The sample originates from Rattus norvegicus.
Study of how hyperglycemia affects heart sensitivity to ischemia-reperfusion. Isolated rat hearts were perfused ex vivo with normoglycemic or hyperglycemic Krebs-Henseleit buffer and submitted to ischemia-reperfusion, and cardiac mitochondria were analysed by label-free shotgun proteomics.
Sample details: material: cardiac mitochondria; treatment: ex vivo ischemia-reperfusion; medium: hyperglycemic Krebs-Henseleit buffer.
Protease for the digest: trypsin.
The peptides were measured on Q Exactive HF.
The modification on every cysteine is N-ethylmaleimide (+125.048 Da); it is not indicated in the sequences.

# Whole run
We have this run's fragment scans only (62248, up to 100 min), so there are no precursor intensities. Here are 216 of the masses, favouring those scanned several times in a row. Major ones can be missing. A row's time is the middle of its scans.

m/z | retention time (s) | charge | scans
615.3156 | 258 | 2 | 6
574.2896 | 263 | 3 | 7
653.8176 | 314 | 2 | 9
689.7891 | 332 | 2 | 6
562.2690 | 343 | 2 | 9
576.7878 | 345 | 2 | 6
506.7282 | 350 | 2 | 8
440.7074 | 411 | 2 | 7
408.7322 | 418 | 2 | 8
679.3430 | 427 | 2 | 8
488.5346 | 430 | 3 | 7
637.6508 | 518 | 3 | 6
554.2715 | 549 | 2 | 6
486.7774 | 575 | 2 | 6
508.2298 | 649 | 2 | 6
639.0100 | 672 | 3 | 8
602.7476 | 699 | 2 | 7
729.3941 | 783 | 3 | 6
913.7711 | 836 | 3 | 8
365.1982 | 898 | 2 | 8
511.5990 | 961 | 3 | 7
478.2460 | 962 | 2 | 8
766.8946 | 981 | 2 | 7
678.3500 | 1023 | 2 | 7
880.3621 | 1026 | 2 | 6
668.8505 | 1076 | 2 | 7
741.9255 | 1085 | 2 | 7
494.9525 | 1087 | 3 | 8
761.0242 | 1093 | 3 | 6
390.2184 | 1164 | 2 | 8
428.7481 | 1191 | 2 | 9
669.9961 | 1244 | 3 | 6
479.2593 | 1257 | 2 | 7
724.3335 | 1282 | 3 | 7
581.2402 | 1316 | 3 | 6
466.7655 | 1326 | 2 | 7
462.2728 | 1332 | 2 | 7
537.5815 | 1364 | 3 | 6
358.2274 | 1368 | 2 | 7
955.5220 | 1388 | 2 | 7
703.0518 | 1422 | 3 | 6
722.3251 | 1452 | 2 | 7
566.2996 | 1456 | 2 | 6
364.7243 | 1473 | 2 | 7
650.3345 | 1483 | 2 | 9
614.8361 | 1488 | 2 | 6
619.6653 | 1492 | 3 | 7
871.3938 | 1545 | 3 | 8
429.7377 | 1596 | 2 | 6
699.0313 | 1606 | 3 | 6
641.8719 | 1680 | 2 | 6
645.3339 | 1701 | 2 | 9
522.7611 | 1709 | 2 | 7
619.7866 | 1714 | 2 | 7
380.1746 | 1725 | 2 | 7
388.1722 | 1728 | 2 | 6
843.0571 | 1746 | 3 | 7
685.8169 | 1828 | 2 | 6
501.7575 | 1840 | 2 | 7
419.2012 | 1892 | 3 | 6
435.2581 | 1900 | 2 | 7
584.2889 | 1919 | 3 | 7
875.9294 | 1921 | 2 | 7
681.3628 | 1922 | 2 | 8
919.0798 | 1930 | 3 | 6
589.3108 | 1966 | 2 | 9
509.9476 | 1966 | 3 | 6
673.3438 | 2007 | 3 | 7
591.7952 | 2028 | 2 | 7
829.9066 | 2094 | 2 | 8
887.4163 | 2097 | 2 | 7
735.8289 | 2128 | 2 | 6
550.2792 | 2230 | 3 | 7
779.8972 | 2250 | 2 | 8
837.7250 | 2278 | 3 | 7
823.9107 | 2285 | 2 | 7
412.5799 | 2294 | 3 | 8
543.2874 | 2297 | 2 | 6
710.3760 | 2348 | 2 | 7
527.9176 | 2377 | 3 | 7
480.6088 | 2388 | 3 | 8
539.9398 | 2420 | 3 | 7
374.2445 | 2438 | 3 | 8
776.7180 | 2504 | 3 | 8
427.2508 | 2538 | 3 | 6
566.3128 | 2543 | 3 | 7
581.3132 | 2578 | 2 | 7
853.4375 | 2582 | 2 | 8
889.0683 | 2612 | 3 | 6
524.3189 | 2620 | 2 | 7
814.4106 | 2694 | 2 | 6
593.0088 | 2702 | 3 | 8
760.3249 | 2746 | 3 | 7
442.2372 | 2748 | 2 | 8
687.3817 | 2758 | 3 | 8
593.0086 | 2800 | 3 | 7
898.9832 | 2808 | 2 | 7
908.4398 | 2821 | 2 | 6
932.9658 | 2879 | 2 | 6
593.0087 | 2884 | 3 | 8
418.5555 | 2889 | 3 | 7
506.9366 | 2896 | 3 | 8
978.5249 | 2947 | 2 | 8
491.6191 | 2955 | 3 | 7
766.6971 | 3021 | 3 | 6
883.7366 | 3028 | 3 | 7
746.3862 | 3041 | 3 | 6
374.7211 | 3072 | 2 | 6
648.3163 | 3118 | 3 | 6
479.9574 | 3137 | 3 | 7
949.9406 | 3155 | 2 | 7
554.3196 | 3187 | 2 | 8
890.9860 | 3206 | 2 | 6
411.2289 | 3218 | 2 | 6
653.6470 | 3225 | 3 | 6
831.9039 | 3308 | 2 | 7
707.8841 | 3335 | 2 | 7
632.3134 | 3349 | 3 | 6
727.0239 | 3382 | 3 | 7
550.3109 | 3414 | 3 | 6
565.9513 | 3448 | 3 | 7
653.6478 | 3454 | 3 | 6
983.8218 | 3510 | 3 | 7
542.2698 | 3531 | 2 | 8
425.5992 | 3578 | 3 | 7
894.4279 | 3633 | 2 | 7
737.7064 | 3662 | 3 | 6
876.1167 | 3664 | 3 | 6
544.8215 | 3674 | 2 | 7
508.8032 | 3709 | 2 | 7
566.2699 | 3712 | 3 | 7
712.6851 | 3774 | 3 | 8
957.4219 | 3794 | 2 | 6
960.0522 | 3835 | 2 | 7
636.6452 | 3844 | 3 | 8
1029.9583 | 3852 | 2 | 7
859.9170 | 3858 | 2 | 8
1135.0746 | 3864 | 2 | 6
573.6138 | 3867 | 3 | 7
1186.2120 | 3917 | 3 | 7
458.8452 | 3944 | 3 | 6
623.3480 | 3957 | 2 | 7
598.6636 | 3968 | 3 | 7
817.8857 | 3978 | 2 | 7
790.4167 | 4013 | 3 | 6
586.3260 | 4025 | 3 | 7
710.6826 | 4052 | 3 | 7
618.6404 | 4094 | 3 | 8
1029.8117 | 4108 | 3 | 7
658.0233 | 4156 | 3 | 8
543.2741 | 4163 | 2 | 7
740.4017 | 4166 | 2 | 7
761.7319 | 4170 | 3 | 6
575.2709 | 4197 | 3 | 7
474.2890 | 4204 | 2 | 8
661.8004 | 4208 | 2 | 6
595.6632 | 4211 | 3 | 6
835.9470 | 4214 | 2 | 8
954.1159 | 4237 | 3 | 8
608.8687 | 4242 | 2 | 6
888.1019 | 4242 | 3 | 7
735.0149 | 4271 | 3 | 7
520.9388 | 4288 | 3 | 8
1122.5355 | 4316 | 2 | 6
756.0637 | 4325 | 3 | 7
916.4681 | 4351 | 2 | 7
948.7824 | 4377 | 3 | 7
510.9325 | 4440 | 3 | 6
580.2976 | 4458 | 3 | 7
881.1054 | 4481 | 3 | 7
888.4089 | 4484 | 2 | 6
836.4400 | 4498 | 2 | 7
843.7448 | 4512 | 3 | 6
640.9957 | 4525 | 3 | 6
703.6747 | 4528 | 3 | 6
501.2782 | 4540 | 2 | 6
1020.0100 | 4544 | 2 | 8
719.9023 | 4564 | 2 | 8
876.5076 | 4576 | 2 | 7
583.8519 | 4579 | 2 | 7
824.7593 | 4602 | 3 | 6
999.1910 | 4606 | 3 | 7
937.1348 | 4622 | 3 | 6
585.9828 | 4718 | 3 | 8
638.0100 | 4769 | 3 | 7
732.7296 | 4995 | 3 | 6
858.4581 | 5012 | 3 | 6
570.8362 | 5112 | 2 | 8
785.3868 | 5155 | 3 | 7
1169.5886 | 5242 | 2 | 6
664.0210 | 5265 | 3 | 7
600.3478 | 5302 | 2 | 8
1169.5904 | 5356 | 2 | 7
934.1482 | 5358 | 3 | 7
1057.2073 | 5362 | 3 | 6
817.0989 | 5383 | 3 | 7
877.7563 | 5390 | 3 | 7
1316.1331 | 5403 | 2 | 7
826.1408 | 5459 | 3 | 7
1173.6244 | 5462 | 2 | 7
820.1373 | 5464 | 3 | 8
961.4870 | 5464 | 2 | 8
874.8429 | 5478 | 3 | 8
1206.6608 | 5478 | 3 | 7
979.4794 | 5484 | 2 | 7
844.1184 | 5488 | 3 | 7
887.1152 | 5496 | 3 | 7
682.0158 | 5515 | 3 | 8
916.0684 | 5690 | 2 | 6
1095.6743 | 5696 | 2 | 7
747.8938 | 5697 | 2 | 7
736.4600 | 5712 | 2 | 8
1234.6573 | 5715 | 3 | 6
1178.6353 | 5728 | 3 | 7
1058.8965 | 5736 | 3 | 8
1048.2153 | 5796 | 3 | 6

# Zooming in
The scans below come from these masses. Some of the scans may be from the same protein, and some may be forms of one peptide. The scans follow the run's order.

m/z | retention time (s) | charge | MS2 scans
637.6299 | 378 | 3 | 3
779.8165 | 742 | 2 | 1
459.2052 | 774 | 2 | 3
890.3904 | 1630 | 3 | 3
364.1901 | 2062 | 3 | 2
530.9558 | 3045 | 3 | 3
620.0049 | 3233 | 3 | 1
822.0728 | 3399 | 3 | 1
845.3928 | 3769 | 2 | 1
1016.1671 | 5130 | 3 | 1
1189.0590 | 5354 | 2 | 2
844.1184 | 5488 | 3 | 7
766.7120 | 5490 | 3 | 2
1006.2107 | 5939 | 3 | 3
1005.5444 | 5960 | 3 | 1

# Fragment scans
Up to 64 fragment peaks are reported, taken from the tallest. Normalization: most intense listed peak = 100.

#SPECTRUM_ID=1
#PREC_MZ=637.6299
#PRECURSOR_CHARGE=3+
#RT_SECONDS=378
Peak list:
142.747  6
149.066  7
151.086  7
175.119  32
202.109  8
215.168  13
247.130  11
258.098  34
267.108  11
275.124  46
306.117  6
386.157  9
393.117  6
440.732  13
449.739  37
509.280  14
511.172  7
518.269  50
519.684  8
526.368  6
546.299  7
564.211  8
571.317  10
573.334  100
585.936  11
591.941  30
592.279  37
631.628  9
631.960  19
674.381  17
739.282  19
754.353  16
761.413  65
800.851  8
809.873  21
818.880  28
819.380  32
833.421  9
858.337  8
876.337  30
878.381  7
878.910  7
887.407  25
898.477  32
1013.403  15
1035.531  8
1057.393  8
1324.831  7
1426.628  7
Annotated peaks:
761.41	y6
518.27	y8++
275.12	b2
592.28	y14+++ iso1
449.74	y7++
175.12	y1
898.48	y7
819.38	y13++ iso1
876.34	b7
591.94	y14+++
818.88	y13++
887.41	y14++
809.87	y13-H2O++
631.96	precursor-H2O+++ iso1
674.38	y5
754.35	y12++
1013.40	b8
440.73	y7-H2O++
247.13	a2
267.11	HE internal
386.16	b3-H2O
631.63	precursor-H2O+++
858.34	b7-H2O
1035.53	y8
Proposed sequence: HHEDEIDHHSKEIER (99%)
Source protein: ATPase inhibitor, mitochondrial (Atp5if1, Q03344)

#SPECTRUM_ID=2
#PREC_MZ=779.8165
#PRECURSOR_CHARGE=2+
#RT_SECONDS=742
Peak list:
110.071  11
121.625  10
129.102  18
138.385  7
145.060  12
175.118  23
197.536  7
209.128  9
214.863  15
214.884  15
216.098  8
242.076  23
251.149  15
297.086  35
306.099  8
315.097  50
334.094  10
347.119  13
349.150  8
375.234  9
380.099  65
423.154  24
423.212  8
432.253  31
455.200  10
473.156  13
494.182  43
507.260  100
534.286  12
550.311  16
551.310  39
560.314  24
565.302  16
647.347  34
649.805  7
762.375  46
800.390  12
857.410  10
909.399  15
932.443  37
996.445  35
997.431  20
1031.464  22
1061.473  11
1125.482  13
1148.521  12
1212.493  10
Annotated peaks:
762.38	y8
932.44	y10-CH4SO
996.45	y10
647.35	y7
432.25	y4
560.31	y6
175.12	y1
242.08	b3-H2O
909.40	y9
347.12	b4
1125.48	y11
1148.52	y12-CH4SO
145.06	b2
1212.49	y12
455.20	y9++
375.23	y3
216.10	SGA internal
Proposed sequence: GSDSSESM(+15.99)DSGAGSIR (99%)
Source protein: ATPase inhibitor, mitochondrial (Atp5if1, Q03344)

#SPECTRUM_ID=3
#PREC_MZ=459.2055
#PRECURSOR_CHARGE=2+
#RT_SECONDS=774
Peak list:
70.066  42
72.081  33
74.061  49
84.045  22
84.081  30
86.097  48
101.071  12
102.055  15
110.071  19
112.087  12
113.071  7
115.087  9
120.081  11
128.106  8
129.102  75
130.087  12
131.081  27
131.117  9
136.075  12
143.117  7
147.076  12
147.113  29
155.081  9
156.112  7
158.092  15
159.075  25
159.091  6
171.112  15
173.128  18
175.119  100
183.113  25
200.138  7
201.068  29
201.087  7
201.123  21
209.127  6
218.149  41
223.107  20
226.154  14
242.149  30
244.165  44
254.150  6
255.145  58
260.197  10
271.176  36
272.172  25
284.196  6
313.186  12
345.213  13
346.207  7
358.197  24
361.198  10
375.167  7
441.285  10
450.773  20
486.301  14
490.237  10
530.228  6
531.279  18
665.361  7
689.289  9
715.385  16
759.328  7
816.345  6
Annotated peaks:
129.10	y1-H2O
74.06	a1
244.17	y2
70.07	P immonium
84.08	K-NH3 immonium
147.11	y1
131.08	a2
159.08	b2
84.05	E-H2O immonium
531.28	y5
102.06	E immonium
226.15	y2-H2O
345.21	y3
130.09	y1-NH3
759.33	y6
816.35	y7
Proposed sequence: TGCGETPK (99%)
Source protein: Sarcalumenin (Srl, F1LWG8)

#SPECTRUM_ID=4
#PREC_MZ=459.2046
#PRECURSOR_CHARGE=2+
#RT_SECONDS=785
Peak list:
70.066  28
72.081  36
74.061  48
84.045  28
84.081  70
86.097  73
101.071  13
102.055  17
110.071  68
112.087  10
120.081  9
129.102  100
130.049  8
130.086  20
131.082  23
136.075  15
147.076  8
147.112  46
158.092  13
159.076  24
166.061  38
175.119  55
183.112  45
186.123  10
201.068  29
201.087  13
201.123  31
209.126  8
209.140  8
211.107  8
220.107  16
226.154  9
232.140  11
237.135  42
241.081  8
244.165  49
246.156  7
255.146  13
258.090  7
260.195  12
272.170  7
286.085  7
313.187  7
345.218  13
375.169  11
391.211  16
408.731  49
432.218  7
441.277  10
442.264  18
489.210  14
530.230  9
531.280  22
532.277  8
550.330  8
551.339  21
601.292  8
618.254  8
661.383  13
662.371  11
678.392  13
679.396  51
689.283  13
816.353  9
Same precursor as scan 3 and at about the same time. Shared peaks include that scan's b2, y1, y2, y5 and y7.
Annotated peaks:
129.10	y1-H2O
84.08	K-NH3 immonium
244.17	y2
74.06	a1
147.11	y1
70.07	P immonium
84.05	E-H2O immonium
159.08	b2
131.08	a2
531.28	y5
130.09	y1-NH3
102.06	E immonium
816.35	y7
226.15	y2-H2O
Proposed sequence: TGCGETPK (99%)
Source protein: Sarcalumenin (Srl, F1LWG8)

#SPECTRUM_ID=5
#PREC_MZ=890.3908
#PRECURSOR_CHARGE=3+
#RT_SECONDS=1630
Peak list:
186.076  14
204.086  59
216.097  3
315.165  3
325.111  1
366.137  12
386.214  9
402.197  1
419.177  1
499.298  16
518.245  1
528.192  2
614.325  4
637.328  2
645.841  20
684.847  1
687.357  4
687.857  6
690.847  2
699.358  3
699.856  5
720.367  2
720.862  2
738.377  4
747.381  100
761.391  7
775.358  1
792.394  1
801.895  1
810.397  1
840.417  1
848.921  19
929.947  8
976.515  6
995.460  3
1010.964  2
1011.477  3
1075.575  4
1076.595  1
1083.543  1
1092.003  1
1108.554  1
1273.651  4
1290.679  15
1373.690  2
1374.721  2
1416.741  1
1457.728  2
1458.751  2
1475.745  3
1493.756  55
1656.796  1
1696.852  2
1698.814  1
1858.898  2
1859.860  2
Annotated peaks:
747.38	Y1++
204.09	ox HexNAc
1493.76	Y1
645.84	Y0++
848.92	Y2++
499.30	y4
1290.68	Y0
186.08	ox HexNAc-H2O
366.14	ox HexHexNAc
386.21	y3
929.95	Y3++
761.39	y6
976.52	y8
1075.58	y9
614.33	y5
315.17	b3
216.10	b2
1858.90	Y3
1010.96	Y4++
528.19	ox Hex2HexNAc
792.39	b7
1092.00	Y5++
775.36	b7-NH3
402.20	b4
Proposed sequence: TN(+1378.48)VSKFDLPNR (90%)
Source protein: Sarcalumenin (Srl, F1LWG8)

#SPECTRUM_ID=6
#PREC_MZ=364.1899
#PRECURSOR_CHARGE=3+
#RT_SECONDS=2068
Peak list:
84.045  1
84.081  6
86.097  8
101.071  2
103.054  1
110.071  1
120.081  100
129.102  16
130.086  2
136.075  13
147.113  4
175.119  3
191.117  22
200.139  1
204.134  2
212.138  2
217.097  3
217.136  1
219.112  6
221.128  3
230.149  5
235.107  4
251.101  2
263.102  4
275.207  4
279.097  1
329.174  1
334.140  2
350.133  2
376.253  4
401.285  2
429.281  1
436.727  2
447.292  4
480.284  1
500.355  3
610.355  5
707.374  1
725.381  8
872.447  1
Annotated peaks:
120.08	F immonium
191.12	a2
129.10	y1-H2O
136.08	Y immonium
725.38	y6
219.11	b2
84.08	K-NH3 immonium
230.15	TK internal
610.36	y5
447.29	y4
235.11	YA internal
263.10	FD internal
147.11	y1
376.25	y3
275.21	y2
130.09	y1-NH3
350.13	DYA internal
251.10	DY-CO internal
334.14	AFD internal
436.73	y7++
212.14	TK-H2O internal
279.10	DY internal
429.28	y4-H2O
872.45	y7
707.37	y6-H2O
Proposed sequence: FAFDYATKK (99%)
Source protein: Isocitrate dehydrogenase [NAD] subunit beta, mitochondrial (Idh3B, Q68FX0)

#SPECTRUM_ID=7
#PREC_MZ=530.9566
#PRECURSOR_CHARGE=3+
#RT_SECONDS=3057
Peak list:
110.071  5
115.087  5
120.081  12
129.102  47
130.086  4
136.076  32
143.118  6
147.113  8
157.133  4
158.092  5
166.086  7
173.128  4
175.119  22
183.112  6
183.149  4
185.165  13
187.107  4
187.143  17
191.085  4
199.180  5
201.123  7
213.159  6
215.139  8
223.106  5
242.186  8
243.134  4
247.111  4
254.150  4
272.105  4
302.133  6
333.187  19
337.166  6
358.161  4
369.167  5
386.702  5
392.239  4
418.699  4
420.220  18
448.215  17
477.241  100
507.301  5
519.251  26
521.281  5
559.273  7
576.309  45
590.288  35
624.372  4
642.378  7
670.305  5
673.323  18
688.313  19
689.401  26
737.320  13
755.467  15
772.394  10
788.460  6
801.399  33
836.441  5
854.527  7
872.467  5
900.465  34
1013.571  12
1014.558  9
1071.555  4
Annotated peaks:
590.29	y6
519.25	y5
175.12	y1
333.19	y3
673.32	y7-CH4SO
448.22	y4
755.47	b7
737.32	y7
772.39	y8-CH4SO
242.19	b2
642.38	b6
559.27	y11-H2O++
854.53	b8
337.17	y7-CH4SO++
386.70	y8-CH4SO++
158.09	y1-NH3
369.17	y7++
624.37	b6-H2O
418.70	y8++
Proposed sequence: LKTIEGIVM(+15.99)AADSAR (99%)
Source protein: Sarcalumenin (Srl, F1LWG8)

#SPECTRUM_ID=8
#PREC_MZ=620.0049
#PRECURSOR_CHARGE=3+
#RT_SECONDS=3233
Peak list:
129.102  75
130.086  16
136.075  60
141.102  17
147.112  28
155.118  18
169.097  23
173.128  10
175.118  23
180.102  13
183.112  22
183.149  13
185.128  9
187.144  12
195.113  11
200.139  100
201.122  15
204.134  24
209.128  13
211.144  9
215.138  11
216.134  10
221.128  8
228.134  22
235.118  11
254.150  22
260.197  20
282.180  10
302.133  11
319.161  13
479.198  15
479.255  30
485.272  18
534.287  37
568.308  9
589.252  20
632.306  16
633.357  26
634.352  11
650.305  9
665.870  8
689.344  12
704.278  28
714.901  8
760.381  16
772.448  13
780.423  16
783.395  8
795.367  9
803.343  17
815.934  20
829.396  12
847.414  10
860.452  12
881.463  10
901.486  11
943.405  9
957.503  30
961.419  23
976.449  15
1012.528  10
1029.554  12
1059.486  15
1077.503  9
Annotated peaks:
200.14	a2
129.10	y1-H2O
957.50	b9
479.26	b9++
147.11	y1
228.13	b2
815.93	y15++
260.20	y2
130.09	y1-NH3
772.45	y7
1029.55	y9
302.13	SDV internal
901.49	y8
1012.53	y9-NH3
714.90	y13++
Proposed sequence: NLSDVATKQEGLENVLK (90%)
Source protein: Junction plakoglobin (Jup, Q6P0K8)
Further peaks fit a co-eluting peptide: KGADIM(+15.99)YTGTVDCWR (3+, m/z 619.62): y1 175.12, b5 485.27, y3 589.25, b6 632.31, y4 704.28, b7 795.37, y5 803.34, y7 961.42

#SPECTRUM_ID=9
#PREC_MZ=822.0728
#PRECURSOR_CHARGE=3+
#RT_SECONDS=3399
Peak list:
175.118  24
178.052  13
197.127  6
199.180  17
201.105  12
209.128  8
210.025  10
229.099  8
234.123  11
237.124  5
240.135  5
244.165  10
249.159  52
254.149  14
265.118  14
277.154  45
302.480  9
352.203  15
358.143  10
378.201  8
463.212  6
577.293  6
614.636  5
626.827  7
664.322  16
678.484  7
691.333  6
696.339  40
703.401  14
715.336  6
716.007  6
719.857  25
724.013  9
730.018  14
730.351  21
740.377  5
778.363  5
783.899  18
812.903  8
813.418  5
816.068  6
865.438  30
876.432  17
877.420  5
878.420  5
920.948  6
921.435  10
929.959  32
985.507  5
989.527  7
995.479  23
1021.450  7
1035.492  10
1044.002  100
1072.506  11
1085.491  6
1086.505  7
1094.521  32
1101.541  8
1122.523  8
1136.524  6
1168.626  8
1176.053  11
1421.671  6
Annotated peaks:
1044.00	y17++
249.16	a2
277.15	b2
696.34	y17+++
929.96	y15++
1094.52	y18++
865.44	y14++
719.86	y12++
175.12	y1
995.48	y16++
730.35	y18+++ iso1
783.90	y13++
352.20	y5++
730.02	y18+++
265.12	YT internal
703.40	y5
201.11	PM-CO internal
1176.05	y19++
921.44	y15-NH3++
1035.49	y17-NH3++
358.14	PME internal
229.10	PM internal
378.20	b3
1122.52	y9-NH3
626.83	y10++
1421.67	y12-NH3
1136.52	b19-H2O++
816.07	precursor-H2O+++
920.95	y15-H2O++
237.12	YT-CO internal
Proposed sequence: IYTPMEYKGELASYDMQLRR (99%)
Source protein: Isocitrate dehydrogenase [NAD] subunit beta, mitochondrial (Idh3B, Q68FX0)

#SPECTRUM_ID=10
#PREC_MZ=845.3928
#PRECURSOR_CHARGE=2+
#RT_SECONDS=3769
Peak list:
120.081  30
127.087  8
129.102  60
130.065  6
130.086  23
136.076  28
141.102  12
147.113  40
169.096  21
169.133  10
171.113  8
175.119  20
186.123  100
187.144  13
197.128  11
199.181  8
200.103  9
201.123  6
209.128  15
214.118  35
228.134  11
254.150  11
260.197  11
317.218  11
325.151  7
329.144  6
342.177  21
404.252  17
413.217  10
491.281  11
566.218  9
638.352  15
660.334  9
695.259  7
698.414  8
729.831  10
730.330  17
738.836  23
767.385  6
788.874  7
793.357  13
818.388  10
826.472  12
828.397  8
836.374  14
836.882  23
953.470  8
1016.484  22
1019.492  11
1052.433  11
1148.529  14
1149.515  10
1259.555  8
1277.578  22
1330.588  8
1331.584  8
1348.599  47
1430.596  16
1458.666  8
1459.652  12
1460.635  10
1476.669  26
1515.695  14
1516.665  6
Annotated peaks: no ion series assigned
Proposed sequence: not identified

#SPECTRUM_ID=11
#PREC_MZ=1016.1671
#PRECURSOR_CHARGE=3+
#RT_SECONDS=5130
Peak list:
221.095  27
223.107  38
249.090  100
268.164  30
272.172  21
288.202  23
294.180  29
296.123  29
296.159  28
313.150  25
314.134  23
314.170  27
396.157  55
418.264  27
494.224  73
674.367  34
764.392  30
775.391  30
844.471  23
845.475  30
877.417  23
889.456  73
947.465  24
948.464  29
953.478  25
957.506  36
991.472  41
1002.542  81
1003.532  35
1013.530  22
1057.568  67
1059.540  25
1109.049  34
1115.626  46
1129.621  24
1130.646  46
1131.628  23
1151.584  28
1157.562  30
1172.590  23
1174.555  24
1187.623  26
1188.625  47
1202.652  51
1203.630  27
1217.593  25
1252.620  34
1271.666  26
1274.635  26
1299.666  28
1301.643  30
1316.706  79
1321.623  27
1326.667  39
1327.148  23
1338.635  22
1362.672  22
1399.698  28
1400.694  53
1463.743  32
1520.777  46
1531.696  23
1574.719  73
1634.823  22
Annotated peaks:
249.09	b2
1057.57	y8
396.16	b3
1400.69	y11
1252.62	y21++
1301.64	y10
845.48	y6
764.39	PDKFYI internal
294.18	y2
1399.70	y23++
1151.58	y19++
221.10	a2
1172.59	y9
Proposed sequence: M(+15.99)TFFSDGELVFKDIVEDPDKFYIFK (90%)
Source protein: Sarcalumenin (Srl, F1LWG8)

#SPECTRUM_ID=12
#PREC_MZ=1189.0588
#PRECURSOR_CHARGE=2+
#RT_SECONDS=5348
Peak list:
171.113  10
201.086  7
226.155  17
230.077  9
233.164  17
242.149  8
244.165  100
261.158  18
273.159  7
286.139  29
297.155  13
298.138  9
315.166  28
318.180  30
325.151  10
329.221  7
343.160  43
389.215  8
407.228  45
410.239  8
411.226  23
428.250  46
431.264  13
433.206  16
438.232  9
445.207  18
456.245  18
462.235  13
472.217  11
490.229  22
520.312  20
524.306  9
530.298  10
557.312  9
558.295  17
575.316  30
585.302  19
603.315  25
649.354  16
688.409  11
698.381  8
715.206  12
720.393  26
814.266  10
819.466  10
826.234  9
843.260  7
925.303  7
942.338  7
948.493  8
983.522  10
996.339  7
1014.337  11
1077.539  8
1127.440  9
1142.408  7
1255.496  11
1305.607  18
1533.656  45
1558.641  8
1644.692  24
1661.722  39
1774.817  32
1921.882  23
Annotated peaks:
244.17	y2
428.25	a5
407.23	y3
1533.66	y11
343.16	b4
1661.72	y12
1774.82	y13
318.18	GLF internal
575.32	a6
286.14	b3
315.17	a4
720.39	y6
603.32	b6
1644.69	y12-NH3
1921.88	y14
520.31	y4
585.30	b6-H2O
1305.61	y10
261.16	LF internal
456.25	b5
226.16	y2-H2O
233.16	LF-CO internal
649.35	y5
433.21	DGLF internal
431.26	GLFL internal
715.21	CCEE internal
325.15	b4-H2O
171.11	b2
819.47	y7
438.23	b5-H2O
230.08	GDG internal
1558.64	b12
1077.54	y9
948.49	y8
698.38	b7-H2O
242.15	LQ internal
389.22	y3-H2O
201.09	AE internal
Proposed sequence: LGDGLFLQCCEEVAELYPK (99%)
Source protein: Isocitrate dehydrogenase [NAD] subunit beta, mitochondrial (Idh3B, Q68FX0)

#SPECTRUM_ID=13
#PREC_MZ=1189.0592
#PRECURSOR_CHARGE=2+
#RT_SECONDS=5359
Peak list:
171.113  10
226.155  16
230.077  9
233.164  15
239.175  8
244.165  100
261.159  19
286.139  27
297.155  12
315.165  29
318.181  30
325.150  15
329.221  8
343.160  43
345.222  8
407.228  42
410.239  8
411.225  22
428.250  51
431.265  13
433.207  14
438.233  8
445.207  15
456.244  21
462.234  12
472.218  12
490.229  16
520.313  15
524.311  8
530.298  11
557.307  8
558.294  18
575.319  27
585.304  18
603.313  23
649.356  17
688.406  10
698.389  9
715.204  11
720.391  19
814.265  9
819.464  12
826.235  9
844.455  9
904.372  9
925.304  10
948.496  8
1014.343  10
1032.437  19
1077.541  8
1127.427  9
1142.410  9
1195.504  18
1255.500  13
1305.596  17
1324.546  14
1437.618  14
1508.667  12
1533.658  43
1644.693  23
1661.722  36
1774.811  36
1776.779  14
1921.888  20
Same precursor as scan 12 and at about the same time. The peaks in common include scan 12's y6, y7, y8, y9, y10, y11, y12 and y13.
Annotated peaks:
244.17	y2
428.25	a5
1533.66	y11
343.16	b4
407.23	y3
1661.72	y12
1774.81	y13
318.18	GLF internal
315.17	a4
286.14	b3
575.32	a6
1644.69	y12-NH3
603.31	b6
456.24	b5
720.39	y6
261.16	LF internal
585.30	b6-H2O
649.36	y5
1305.60	y10
226.16	y2-H2O
520.31	y4
233.16	LF-CO internal
325.15	b4-H2O
433.21	DGLF internal
431.27	GLFL internal
819.46	y7
715.20	CCEE internal
171.11	b2
230.08	GDG internal
698.39	b7-H2O
844.46	b8
438.23	b5-H2O
948.50	y8
1077.54	y9
Proposed sequence: LGDGLFLQCCEEVAELYPK (99%)
Source protein: Isocitrate dehydrogenase [NAD] subunit beta, mitochondrial (Idh3B, Q68FX0)

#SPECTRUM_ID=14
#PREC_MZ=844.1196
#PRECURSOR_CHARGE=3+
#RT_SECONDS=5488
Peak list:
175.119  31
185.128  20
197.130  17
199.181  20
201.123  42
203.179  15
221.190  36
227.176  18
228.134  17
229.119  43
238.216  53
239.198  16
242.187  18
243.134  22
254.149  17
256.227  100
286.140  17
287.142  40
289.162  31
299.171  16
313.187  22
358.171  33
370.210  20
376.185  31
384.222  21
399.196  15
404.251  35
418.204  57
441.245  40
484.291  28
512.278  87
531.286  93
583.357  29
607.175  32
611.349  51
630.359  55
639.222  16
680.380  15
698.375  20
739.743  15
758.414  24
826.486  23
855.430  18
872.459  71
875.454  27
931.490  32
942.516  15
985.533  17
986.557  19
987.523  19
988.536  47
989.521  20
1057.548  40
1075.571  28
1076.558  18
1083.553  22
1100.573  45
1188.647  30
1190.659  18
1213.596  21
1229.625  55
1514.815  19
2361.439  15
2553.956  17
Annotated peaks:
531.29	y4
872.46	y7
418.20	y3
1229.63	y10
630.36	y5
988.54	b8
1100.57	y9
229.12	b2
201.12	a2
1057.55	b9-H2O
358.17	b3-H2O
289.16	y2
175.12	y1
376.19	b3
1188.65	b10
1075.57	b9
875.45	b7
758.41	y6
1083.55	y9-NH3
243.13	EI internal
199.18	LL-CO internal
855.43	y7-NH3
242.19	LK internal
227.18	LL internal
985.53	y8
228.13	LN internal
Proposed sequence: DLFLKEEISLLEDLNQVIENR (99%)
Source protein: Sarcalumenin (Srl, F1LWG8)

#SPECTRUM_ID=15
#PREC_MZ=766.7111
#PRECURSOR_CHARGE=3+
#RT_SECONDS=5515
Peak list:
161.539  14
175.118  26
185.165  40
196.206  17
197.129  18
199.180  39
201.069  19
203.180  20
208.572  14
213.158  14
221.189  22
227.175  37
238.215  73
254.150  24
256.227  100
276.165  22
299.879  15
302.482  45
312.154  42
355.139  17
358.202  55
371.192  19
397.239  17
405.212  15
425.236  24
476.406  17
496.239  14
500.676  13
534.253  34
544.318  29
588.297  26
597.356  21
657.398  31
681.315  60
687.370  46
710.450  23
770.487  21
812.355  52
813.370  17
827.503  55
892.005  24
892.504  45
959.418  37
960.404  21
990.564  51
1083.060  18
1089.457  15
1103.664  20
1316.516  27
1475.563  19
Annotated peaks: no ion series assigned
Proposed sequence: no confident match

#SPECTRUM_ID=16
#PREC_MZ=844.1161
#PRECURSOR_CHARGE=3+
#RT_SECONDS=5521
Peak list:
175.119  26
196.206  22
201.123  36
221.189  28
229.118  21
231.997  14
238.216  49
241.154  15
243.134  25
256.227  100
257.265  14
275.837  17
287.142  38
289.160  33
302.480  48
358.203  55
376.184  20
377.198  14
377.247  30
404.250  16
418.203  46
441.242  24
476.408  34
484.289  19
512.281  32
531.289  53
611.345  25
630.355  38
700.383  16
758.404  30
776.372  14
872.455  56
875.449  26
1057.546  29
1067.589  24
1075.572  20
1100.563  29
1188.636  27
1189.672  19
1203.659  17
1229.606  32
Same precursor as scan 14. The peaks in common include scan 14's y2, y3, y4, y5, y6, y7, y9 and y10.
Annotated peaks:
872.46	y7
531.29	y4
418.20	y3
630.36	y5
201.12	a2
289.16	y2
1229.61	y10
758.40	y6
1100.56	y9
1057.55	b9-H2O
1188.64	b10
175.12	y1
875.45	b7
243.13	EI internal
229.12	b2
376.18	b3
1075.57	b9
Proposed sequence: DLFLKEEISLLEDLNQVIENR (99%)
Source protein: Sarcalumenin (Srl, F1LWG8)

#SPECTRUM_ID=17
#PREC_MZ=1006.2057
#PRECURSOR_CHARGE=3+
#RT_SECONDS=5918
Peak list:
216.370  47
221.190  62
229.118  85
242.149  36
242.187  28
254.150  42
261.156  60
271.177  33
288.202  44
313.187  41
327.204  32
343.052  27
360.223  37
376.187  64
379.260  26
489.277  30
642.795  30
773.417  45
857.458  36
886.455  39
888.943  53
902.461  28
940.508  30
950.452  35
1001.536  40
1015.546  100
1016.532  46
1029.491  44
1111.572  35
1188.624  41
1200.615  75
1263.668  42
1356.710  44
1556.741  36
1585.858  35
Annotated peaks:
1015.55	y8
229.12	b2
376.19	b3
261.16	y2
773.42	y6
1356.71	y11
1263.67	y21++
857.46	y14++
489.28	b4
902.46	y7
Proposed sequence: DLFLKEEISLLEDLNQVIENRLENK at M+2 (90%)
Source protein: Sarcalumenin (Srl, F1LWG8)

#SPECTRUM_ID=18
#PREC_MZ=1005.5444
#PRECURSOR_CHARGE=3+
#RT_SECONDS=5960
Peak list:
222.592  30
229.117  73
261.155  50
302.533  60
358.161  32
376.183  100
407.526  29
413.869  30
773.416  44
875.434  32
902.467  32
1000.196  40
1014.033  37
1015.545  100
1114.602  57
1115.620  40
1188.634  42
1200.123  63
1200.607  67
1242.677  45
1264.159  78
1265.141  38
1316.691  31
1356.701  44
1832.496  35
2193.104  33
Against scan 14, this peptide measures about 484.27 Da heavier. The peaks in common include scan 14's b2, b3, b7 and b10. Shifted by that mass: scan 14's y3 to 902.47 (y7 here), y4 to 1015.55 (y8 here), y6 to 1242.68 (y10 here).
Annotated peaks:
376.18	b3
1015.55	y8
229.12	b2
1114.60	y9
261.16	y2
1242.68	y10
773.42	y6
1356.70	y11
1188.63	b10
1014.03	y17++
902.47	y7
875.43	b7
Proposed sequence: DLFLKEEISLLEDLNQVIENRLENK (99%)
Source protein: Sarcalumenin (Srl, F1LWG8)

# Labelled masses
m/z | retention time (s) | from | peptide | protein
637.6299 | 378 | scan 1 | HHEDEIDHHSKEIER | Atp5if1
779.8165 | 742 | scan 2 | GSDSSESM(+15.99)DSGAGSIR | Atp5if1
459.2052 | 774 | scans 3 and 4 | TGCGETPK | Srl
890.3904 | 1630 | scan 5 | TN(+1378.48)VSKFDLPNR | Srl
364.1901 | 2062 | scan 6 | FAFDYATKK | Idh3B
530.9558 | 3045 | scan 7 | LKTIEGIVM(+15.99)AADSAR | Srl
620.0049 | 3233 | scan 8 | NLSDVATKQEGLENVLK | Jup
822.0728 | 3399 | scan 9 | IYTPMEYKGELASYDMQLRR | Idh3B
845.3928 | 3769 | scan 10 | unassigned | -
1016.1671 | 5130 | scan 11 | M(+15.99)TFFSDGELVFKDIVEDPDKFYIFK | Srl
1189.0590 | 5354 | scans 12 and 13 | LGDGLFLQCCEEVAELYPK | Idh3B
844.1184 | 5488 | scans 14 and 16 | DLFLKEEISLLEDLNQVIENR | Srl
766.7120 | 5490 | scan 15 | unassigned | -
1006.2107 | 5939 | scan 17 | DLFLKEEISLLEDLNQVIENRLENK at M+2 | Srl
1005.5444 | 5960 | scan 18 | DLFLKEEISLLEDLNQVIENRLENK | Srl

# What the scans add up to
- Scans 1 and 2: 2 peptides of ATPase inhibitor, mitochondrial (Atp5if1, Q03344). These scans cover residues 26-41 and 73-87 of its 107 residues.
- Scans 3, 4, 5, 7, 11, 14, 16, 17 and 18: 6 peptides of Sarcalumenin (Srl, F1LWG8). These scans cover residues 574-588, 736-760, 789-813, 819-829 and 891-898 of its 904 residues.
- Scans 6, 9, 12 and 13: 3 peptides of Isocitrate dehydrogenase [NAD] subunit beta, mitochondrial (Idh3B, Q68FX0). These scans cover residues 115-134, 200-208 and 224-242 of its 385 residues.